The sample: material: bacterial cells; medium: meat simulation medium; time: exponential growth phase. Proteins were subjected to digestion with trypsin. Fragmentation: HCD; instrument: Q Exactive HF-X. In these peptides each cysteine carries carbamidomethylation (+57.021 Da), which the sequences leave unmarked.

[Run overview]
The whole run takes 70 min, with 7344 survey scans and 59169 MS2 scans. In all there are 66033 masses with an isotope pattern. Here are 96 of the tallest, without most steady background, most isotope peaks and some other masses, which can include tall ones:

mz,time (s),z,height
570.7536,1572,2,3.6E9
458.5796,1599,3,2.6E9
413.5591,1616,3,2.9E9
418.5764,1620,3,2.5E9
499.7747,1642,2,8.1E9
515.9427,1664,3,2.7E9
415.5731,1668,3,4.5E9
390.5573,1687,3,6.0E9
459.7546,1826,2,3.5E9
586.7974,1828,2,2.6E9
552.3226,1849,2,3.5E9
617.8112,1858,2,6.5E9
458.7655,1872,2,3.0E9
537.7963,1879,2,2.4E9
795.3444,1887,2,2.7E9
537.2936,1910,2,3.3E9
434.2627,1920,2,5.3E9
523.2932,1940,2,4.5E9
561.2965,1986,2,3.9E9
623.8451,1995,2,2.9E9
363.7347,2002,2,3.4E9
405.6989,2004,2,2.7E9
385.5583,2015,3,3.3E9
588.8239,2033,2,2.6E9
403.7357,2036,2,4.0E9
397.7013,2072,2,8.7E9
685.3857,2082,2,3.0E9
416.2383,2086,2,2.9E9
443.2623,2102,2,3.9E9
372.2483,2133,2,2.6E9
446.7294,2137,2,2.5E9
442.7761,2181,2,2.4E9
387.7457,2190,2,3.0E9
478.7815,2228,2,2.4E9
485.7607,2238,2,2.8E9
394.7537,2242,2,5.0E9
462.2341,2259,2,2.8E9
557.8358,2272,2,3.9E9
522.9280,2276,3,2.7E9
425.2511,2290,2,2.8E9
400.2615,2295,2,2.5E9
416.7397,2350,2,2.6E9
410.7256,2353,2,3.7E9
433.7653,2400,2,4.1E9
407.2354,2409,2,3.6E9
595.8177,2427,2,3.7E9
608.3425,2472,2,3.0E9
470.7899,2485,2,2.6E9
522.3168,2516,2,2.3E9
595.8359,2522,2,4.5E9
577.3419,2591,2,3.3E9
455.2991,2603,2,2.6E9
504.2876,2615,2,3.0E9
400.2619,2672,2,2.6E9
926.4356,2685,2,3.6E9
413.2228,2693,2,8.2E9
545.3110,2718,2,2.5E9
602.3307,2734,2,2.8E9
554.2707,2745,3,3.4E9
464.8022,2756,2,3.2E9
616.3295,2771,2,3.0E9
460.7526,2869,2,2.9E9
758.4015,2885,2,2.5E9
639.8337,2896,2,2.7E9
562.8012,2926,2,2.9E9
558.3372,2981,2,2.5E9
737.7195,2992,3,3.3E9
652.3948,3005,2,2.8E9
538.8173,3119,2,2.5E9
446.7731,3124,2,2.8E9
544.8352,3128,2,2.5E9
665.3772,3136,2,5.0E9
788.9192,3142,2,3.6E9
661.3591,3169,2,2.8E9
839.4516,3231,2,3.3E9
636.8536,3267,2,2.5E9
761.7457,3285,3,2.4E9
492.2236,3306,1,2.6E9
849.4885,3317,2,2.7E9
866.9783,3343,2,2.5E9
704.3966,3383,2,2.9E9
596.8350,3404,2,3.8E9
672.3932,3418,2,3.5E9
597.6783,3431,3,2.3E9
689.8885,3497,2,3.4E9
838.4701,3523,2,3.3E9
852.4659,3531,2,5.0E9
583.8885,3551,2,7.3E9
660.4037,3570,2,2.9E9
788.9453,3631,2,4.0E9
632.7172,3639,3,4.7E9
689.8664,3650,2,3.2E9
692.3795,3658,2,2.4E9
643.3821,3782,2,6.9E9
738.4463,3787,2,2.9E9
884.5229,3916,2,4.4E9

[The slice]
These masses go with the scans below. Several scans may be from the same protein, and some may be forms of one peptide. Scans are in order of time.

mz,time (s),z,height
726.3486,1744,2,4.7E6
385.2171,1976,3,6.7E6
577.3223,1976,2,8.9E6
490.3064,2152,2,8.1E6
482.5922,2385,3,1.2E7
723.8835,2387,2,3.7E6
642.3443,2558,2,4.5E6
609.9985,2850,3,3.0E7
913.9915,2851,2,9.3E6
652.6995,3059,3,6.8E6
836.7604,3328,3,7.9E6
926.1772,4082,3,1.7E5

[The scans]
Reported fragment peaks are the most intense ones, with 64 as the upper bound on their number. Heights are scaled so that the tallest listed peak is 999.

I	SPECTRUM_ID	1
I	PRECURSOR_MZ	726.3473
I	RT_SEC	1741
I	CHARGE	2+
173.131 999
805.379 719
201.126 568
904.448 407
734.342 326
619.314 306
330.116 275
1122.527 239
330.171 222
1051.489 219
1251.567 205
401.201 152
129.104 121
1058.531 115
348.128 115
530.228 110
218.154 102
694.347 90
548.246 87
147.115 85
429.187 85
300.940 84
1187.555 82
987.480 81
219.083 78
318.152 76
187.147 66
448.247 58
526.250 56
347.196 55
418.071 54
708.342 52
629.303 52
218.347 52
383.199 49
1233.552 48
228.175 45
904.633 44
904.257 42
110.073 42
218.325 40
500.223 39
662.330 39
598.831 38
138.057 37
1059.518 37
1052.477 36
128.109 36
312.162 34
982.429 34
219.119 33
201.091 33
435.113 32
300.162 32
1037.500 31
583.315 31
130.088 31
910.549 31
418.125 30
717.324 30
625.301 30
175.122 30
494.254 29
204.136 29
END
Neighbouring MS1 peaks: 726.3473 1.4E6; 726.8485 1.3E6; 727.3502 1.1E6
Best candidate: TVEAM[+15.9949]VADGNTEAK (firm)
From: Probable butyrate kinase (buk, A0A1D2L7A5)
Labelled peaks: {"a(2)": 173.13, "y(8)": 805.38, "b(2)": 201.13, "y(9)": 904.45, "y(7)": 734.34, "y(6)": 619.31, "EAM[+15.9949]-H2O internal": 330.12, "y(11)": 1122.53, "b(3)": 330.17, "y(10)": 1051.49, "y(12)": 1251.57, "y(1)-H2O": 129.10, "y(11)-CH4SO": 1058.53, "EAM[+15.9949] internal": 348.13, "y(2)": 218.15, "prec-CH4SO++": 694.35, "b(5)": 548.25, "y(1)": 147.12, "AM[+15.9949] internal": 219.08, "AM[+15.9949]V internal": 318.15, "y(4)": 448.25, "y(10)++": 526.25, "y(3)": 347.20, "b(6)-H2O": 629.30, "b(4)-H2O": 383.20, "y(12)-H2O": 1233.55, "b(3)-H2O": 312.16, "EA internal": 201.09, "VEA internal": 300.16, "b(6)-CH4SO": 583.32, "y(1)-NH3": 130.09}

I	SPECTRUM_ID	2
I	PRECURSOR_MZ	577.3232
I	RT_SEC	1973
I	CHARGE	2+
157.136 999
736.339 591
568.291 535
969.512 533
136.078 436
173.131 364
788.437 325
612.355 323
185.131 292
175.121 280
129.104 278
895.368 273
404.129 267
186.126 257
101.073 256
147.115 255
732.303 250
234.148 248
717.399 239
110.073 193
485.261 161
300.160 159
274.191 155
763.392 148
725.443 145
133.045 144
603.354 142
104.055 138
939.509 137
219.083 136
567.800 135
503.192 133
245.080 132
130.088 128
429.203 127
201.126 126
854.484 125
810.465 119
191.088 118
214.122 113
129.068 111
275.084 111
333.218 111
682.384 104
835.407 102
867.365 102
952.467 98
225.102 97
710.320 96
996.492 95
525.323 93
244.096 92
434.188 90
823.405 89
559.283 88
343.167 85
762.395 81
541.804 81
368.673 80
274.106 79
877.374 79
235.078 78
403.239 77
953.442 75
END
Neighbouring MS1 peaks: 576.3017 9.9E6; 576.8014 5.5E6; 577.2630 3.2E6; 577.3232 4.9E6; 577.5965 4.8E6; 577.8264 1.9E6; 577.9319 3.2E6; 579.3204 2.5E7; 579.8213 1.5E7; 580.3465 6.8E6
Best candidate: AIDEISHQIK (firm)
From: Exodeoxyribonuclease 7 large subunit (xseA, A0A291KHF5)
Labelled peaks: {"a(2)": 157.14, "y(8)": 969.51, "y(5)": 612.36, "b(2)": 185.13, "y(1)-H2O": 129.10, "Q immonium": 101.07, "y(1)": 147.12, "H immonium": 110.07, "y(8)++": 485.26, "b(3)": 300.16, "y(6)": 725.44, "y(1)-NH3": 130.09, "b(4)": 429.20, "y(7)": 854.48, "y(4)": 525.32, "y(9)++": 541.80}

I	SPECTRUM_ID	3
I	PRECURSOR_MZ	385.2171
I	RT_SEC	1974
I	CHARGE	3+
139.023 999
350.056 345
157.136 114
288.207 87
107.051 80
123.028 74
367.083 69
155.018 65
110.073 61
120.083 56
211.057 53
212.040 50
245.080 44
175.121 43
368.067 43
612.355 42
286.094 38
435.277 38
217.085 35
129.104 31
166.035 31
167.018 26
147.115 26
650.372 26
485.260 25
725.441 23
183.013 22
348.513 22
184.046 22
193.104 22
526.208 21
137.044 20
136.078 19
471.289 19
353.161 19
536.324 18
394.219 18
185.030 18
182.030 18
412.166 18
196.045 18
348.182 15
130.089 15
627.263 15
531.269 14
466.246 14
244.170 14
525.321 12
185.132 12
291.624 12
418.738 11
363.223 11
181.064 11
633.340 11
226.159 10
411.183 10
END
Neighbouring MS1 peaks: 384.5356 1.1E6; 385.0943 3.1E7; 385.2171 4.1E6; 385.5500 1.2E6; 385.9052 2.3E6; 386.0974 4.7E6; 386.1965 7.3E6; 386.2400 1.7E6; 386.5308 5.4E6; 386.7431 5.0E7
Same neutral mass as scan 2, in a different charge state and at about the same time. Recurring here: that scan's b(2), y(1), y(4), y(5), y(6) and y(8)++.
Best candidate: AIDEISHQIK (good)
From: Exodeoxyribonuclease 7 large subunit (xseA, A0A291KHF5)
Labelled peaks: {"a(2)": 157.14, "H immonium": 110.07, "y(5)": 612.36, "y(1)-H2O": 129.10, "y(1)": 147.12, "y(8)++": 485.26, "y(6)": 725.44, "y(1)-NH3": 130.09, "y(4)": 525.32, "b(2)": 185.13, "y(7)-H2O++": 418.74, "y(6)++": 363.22}

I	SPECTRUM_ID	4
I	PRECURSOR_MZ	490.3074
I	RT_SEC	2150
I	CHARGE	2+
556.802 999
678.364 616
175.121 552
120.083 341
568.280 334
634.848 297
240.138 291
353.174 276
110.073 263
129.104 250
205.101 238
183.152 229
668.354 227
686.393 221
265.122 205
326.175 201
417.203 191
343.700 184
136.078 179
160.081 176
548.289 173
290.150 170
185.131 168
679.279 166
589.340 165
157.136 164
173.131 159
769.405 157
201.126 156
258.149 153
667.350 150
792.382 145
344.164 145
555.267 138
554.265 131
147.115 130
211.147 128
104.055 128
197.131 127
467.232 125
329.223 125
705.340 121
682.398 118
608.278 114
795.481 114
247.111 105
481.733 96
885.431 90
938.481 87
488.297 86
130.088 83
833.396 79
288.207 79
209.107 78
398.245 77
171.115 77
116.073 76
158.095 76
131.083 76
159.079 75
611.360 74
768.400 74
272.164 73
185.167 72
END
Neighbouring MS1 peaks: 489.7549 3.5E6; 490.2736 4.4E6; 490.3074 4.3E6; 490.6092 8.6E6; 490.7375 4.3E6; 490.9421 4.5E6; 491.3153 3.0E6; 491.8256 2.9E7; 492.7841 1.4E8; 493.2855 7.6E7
Best candidate: LALAHVVEK (good)
From: Exodeoxyribonuclease 7 large subunit (xseA, A0A291KHF5)
Labelled peaks: {"H immonium": 110.07, "y(1)-H2O": 129.10, "b(2)": 185.13, "a(2)": 157.14, "y(2)-H2O": 258.15, "y(1)": 147.12, "y(6)": 682.40, "y(7)": 795.48, "y(1)-NH3": 130.09, "y(7)++": 398.25, "y(5)": 611.36}

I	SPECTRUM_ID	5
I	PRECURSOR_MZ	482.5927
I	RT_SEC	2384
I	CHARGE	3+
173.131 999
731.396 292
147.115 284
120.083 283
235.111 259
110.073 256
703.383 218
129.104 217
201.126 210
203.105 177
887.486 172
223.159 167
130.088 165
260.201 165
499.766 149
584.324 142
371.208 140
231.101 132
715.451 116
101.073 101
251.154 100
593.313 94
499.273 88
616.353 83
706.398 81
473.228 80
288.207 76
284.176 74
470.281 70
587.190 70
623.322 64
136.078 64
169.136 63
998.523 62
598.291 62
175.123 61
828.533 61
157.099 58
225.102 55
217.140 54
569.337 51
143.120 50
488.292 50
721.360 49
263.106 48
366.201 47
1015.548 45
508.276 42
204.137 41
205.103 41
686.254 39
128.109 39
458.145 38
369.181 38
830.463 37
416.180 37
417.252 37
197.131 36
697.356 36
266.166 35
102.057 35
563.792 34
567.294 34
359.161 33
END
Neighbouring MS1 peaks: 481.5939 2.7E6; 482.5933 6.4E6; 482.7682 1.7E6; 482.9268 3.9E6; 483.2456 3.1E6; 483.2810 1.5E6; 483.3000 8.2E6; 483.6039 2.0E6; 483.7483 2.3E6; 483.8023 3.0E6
Best candidate: SLTEQGVFNVSHK (firm)
From: Exodeoxyribonuclease 7 large subunit (xseA, A0A291KHF5)
Labelled peaks: {"a(2)": 173.13, "y(6)": 731.40, "y(1)": 147.12, "F immonium": 120.08, "H immonium": 110.07, "y(1)-H2O": 129.10, "b(2)": 201.13, "TE-CO internal": 203.11, "y(8)": 887.49, "y(1)-NH3": 130.09, "y(9)-NH3++": 499.77, "y(5)": 584.32, "y(3)": 371.21, "TE internal": 231.10, "Q immonium": 101.07, "y(9)-H2O++": 499.27, "y(2)": 284.18, "y(4)": 470.28, "y(11)++": 623.32, "y(9)-NH3": 998.52, "b(6)-H2O": 598.29, "GV internal": 157.10, "SH internal": 225.10, "y(6)++": 366.20, "y(9)": 1015.55, "y(9)++": 508.28, "y(7)": 830.46, "TEQG internal": 416.18, "b(7)-H2O": 697.36, "y(2)-H2O": 266.17, "E immonium": 102.06, "y(10)-H2O++": 563.79, "y(5)-NH3": 567.29, "TEQ internal": 359.16}
Probably co-isolated: DFSGAAELR/2 at m/z 483.25, with y(1) 175.12, b(2) 263.11, y(2) 288.21, y(3) 417.25, y(4) 488.29, y(6) 616.35, y(7) 703.38

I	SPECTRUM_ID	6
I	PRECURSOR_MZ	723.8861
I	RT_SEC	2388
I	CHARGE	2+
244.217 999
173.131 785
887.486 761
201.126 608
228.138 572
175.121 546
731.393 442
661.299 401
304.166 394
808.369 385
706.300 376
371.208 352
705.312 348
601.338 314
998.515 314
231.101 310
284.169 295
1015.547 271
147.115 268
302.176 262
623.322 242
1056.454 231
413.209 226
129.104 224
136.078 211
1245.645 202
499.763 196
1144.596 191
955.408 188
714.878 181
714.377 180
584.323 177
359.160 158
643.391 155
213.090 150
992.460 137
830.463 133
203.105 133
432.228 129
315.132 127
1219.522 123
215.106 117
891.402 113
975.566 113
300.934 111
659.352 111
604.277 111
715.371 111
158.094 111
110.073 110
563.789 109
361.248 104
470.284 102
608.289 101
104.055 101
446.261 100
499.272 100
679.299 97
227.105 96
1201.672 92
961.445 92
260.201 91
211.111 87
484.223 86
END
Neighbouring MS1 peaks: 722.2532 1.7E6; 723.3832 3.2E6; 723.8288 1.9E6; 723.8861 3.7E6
Best candidate: SLTEQGVFNVSHK picked at isotope +1 (firm)
From: Exodeoxyribonuclease 7 large subunit (xseA, A0A291KHF5)
Labelled peaks: {"a(2)": 173.13, "y(8)": 887.49, "b(2)": 201.13, "y(6)": 731.39, "y(3)": 371.21, "y(9)-NH3": 998.52, "TE internal": 231.10, "y(9)": 1015.55, "y(1)": 147.12, "b(3)": 302.18, "y(11)++": 623.32, "b(4)-H2O": 413.21, "y(1)-H2O": 129.10, "y(11)": 1245.65, "y(9)-NH3++": 499.76, "y(10)": 1144.60, "prec-H2O++ M+1": 714.88, "prec-H2O++": 714.38, "y(5)": 584.32, "TEQ internal": 359.16, "TE-H2O internal": 213.09, "y(7)": 830.46, "TE-CO internal": 203.11, "QGVF internal": 432.23, "EQG internal": 315.13, "b(7)": 715.37, "H immonium": 110.07, "y(10)-H2O++": 563.79, "y(9)-H2O++": 499.27}

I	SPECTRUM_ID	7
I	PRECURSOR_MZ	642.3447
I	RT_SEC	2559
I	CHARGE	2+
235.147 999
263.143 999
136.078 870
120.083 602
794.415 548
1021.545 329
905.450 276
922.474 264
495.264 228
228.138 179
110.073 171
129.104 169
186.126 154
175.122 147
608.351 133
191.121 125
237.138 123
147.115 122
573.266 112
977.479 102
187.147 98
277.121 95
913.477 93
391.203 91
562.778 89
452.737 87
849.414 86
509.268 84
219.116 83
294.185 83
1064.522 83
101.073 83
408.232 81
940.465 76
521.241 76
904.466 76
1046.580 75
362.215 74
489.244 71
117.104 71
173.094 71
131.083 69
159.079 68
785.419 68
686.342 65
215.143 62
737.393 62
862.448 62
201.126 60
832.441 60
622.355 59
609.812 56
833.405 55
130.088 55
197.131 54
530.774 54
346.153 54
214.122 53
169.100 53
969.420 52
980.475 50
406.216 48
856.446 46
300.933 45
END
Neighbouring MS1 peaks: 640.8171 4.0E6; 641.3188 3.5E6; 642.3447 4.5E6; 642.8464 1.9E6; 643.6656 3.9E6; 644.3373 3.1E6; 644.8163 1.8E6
Best candidate: VYVQGEISNFK (firm)
From: Exodeoxyribonuclease 7 large subunit (xseA, A0A291KHF5)
Labelled peaks: {"a(2)": 235.15, "b(2)": 263.14, "Y immonium": 136.08, "F immonium": 120.08, "y(7)": 794.42, "y(9)": 1021.55, "y(8)-NH3": 905.45, "y(8)": 922.47, "y(4)": 495.26, "VQ internal": 228.14, "y(1)-H2O": 129.10, "y(5)": 608.35, "y(1)": 147.12, "y(3)-NH3": 391.20, "y(8)-H2O++": 452.74, "y(2)": 294.19, "Q immonium": 101.07, "y(3)": 408.23, "y(8)-H2O": 904.47, "b(3)": 362.22, "y(6)": 737.39, "IS internal": 201.13, "y(1)-NH3": 130.09}

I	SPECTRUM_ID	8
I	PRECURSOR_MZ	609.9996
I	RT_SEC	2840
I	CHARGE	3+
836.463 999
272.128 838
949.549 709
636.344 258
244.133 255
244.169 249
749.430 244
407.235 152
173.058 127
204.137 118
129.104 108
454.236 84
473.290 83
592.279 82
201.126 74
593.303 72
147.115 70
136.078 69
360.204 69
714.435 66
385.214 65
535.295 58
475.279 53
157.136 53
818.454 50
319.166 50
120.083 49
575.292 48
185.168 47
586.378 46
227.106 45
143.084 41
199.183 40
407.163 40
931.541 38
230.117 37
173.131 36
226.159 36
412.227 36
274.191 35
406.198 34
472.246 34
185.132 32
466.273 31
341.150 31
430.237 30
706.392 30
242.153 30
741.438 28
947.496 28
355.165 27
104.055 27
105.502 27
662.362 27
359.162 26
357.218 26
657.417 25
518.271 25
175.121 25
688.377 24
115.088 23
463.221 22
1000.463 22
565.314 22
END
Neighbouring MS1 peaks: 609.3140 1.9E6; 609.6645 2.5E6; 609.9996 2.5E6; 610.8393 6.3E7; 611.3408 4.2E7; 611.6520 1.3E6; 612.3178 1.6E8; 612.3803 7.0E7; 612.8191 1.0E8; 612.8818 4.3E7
Best candidate: GALYGEHASNLGALIANR picked at isotope +1 (good)
From: Probable butyrate kinase (buk, A0A1D2L7A5)
Labelled peaks: {"y(4)": 473.29, "Y immonium": 136.08, "y(3)": 360.20, "y(7)": 714.44, "y(5)": 586.38, "b(3)": 242.15, "y(6)": 657.42, "y(1)": 175.12, "b(10)": 1000.46}

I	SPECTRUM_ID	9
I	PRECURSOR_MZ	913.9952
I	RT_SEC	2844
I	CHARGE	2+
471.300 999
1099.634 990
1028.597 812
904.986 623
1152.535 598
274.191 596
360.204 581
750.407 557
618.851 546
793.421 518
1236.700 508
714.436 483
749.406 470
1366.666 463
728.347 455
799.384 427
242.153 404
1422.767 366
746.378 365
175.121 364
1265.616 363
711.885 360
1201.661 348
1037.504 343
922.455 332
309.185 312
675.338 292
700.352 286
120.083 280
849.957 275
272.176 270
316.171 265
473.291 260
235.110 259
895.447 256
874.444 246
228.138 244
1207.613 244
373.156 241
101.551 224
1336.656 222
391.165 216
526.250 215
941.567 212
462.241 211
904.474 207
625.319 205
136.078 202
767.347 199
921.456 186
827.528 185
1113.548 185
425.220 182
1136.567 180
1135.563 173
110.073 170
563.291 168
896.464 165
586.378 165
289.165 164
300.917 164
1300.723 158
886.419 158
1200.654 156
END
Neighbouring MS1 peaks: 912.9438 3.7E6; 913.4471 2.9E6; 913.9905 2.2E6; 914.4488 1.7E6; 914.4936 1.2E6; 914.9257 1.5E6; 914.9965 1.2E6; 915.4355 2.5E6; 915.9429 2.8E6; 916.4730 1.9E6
Best candidate: GALYGEHASNLGALIANR (firm)
From: Probable butyrate kinase (buk, A0A1D2L7A5)
Labelled peaks: {"y(11)": 1099.63, "y(10)": 1028.60, "prec-H2O++": 904.99, "y(3)": 360.20, "y(12)++": 618.85, "y(15)++": 793.42, "y(12)": 1236.70, "y(7)": 714.44, "b(7)": 728.35, "b(8)": 799.38, "b(3)": 242.15, "y(14)": 1422.77, "y(1)": 175.12, "y(14)++": 711.89, "a(7)": 700.35, "y(16)++": 849.96, "y(4)": 473.29, "NL internal": 228.14, "y(9)": 941.57, "b(5)": 462.24, "Y immonium": 136.08, "y(8)": 827.53, "b(11)": 1113.55, "H immonium": 110.07, "y(5)": 586.38, "y(2)": 289.17, "b(9)": 886.42}
Probably co-isolated: EFNVEANVGDPQVSYR/2 at m/z 912.45, with b(3) 391.17, y(3) 425.22, y(6) 749.41, y(8) 921.46

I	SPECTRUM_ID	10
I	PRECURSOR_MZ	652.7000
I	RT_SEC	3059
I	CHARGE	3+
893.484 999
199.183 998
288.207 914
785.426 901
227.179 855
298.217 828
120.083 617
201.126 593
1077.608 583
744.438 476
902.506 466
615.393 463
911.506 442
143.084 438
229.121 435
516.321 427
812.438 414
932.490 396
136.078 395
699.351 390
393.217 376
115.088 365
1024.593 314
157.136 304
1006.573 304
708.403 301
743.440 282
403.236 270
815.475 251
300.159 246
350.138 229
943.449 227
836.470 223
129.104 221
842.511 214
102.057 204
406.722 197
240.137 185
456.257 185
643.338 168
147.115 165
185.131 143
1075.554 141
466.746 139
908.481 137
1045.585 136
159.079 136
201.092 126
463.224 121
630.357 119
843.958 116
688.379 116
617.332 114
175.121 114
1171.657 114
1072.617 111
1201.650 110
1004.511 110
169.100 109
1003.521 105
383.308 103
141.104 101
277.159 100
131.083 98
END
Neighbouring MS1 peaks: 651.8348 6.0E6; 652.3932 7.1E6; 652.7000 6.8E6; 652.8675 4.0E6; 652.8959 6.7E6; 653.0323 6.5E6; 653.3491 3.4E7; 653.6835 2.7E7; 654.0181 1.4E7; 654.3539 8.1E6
Best candidate: RSPQTEIVLFPAAVQGDK (good)
From: Exodeoxyribonuclease 7 large subunit (xseA, A0A291KHF5)
Labelled peaks: {"y(8)": 785.43, "F immonium": 120.08, "b(8)": 911.51, "b(7)": 812.44, "y(9)": 932.49, "b(6)": 699.35, "y(8)++": 393.22, "b(9)": 1024.59, "b(9)-H2O": 1006.57, "y(1)-H2O": 129.10, "E immonium": 102.06, "b(7)++": 406.72, "PAA internal": 240.14, "b(8)++": 456.26, "y(1)": 147.12, "y(10)": 1045.59, "y(6)": 617.33, "b(10)": 1171.66}
Probably co-isolated: AAEDLEKEGISAEVIDLR/3 at m/z 653.35, with b(2) 143.08, y(1) 175.12, y(2) 288.21, y(3) 403.24, y(4) 516.32, y(5) 615.39, y(6) 744.44, y(7) 815.48, y(8) 902.51, b(9) 943.45, y(10) 1072.62, y(11) 1201.65

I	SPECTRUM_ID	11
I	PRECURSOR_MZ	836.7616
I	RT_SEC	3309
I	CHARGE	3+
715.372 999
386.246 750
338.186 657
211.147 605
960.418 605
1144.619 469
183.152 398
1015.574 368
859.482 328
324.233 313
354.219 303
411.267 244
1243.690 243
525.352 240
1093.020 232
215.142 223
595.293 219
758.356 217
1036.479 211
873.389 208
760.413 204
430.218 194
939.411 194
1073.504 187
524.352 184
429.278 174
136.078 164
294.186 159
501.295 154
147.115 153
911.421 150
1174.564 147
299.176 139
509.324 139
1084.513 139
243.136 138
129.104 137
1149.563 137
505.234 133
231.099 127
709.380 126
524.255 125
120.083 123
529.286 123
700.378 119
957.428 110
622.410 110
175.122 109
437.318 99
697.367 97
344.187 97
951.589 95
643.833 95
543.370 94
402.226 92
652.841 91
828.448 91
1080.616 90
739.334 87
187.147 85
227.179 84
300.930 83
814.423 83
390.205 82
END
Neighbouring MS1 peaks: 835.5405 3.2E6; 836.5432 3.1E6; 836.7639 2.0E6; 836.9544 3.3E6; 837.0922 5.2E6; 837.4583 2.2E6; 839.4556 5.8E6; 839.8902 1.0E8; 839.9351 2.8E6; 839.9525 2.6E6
Best candidate: IPIISAVGHETDTTLSDYAADYR (firm)
From: Exodeoxyribonuclease 7 large subunit (xseA, A0A291KHF5)
Labelled peaks: {"y(2)": 338.19, "b(2)": 211.15, "y(8)": 960.42, "a(2)": 183.15, "b(3)": 324.23, "PIIS internal": 411.27, "y(20)++": 1093.02, "y(5)": 595.29, "y(6)": 758.36, "y(19)++": 1036.48, "y(7)": 873.39, "y(9)": 1073.50, "b(5)": 524.35, "Y immonium": 136.08, "y(10)": 1174.56, "y(20)-NH3++": 1084.51, "y(21)++": 1149.56, "b(14)-H2O++": 709.38, "y(4)": 524.26, "y(1)": 175.12, "b(4)": 437.32}
Probably co-isolated: AGLGMVEGVVNM[+15.9949]IPAAK/2 at m/z 836.95, with y(1) 147.12, b(4) 299.18, y(4) 386.25, b(5) 430.22, b(6) 529.29, y(7) 760.41, b(9) 814.42, y(8) 859.48, y(10) 1015.57, y(11) 1144.62, y(12) 1243.69

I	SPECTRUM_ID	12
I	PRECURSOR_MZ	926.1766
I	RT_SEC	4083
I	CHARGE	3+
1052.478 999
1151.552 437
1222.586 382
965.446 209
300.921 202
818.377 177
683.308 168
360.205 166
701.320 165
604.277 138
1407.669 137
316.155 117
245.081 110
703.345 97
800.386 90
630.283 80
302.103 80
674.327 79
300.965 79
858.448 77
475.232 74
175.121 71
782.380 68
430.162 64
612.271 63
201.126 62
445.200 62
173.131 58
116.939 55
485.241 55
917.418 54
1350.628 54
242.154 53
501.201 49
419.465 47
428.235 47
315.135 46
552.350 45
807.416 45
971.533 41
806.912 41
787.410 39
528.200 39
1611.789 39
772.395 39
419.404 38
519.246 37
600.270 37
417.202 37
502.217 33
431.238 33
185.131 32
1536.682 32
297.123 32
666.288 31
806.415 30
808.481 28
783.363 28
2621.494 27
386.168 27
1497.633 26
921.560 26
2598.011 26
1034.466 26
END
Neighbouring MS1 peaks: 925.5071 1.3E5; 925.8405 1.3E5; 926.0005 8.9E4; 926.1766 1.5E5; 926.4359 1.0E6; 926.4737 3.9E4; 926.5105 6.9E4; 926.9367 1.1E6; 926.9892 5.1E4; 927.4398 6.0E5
Best candidate: IQWIAPVILEPGEDELLALNEGAQR picked at isotope +2 (good)
From: Probable butyrate kinase (buk, A0A1D2L7A5)
Labelled peaks: {"y(6)": 674.33, "y(8)": 858.45, "y(1)": 175.12, "b(2)": 242.15, "b(3)": 428.24, "y(15)++ M+2": 807.42, "y(9)": 971.53, "y(15)++ M+1": 806.91, "y(7)": 787.41, "y(15)": 1611.79, "y(4)": 431.24, "y(15)++": 806.42, "b(7)": 808.48, "b(8)": 921.56}

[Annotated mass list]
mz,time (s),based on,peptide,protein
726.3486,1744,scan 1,TVEAM[+15.9949]VADGNTEAK,buk
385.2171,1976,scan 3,AIDEISHQIK,xseA
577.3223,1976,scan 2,AIDEISHQIK,xseA
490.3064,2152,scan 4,LALAHVVEK,xseA
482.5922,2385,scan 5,SLTEQGVFNVSHK,xseA
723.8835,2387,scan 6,SLTEQGVFNVSHK picked at isotope +1,xseA
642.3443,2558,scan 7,VYVQGEISNFK,xseA
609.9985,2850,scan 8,GALYGEHASNLGALIANR picked at isotope +1,buk
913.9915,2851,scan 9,GALYGEHASNLGALIANR,buk
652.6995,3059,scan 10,RSPQTEIVLFPAAVQGDK,xseA
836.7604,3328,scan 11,IPIISAVGHETDTTLSDYAADYR,xseA
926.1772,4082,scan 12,IQWIAPVILEPGEDELLALNEGAQR picked at isotope +2,buk

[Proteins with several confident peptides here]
- Scans 1, 8, 9 and 12: 3 peptides of Probable butyrate kinase (buk, A0A1D2L7A5). These scans cover residues 99-116, 259-272 and 320-344 of its 363 residues.
- Scans 2, 3, 4, 5, 6, 7, 10 and 11: 6 peptides of Exodeoxyribonuclease 7 large subunit (xseA, A0A291KHF5). These scans cover residues 33-43, 123-135, 166-193, 234-256 and 388-396 of its 455 residues.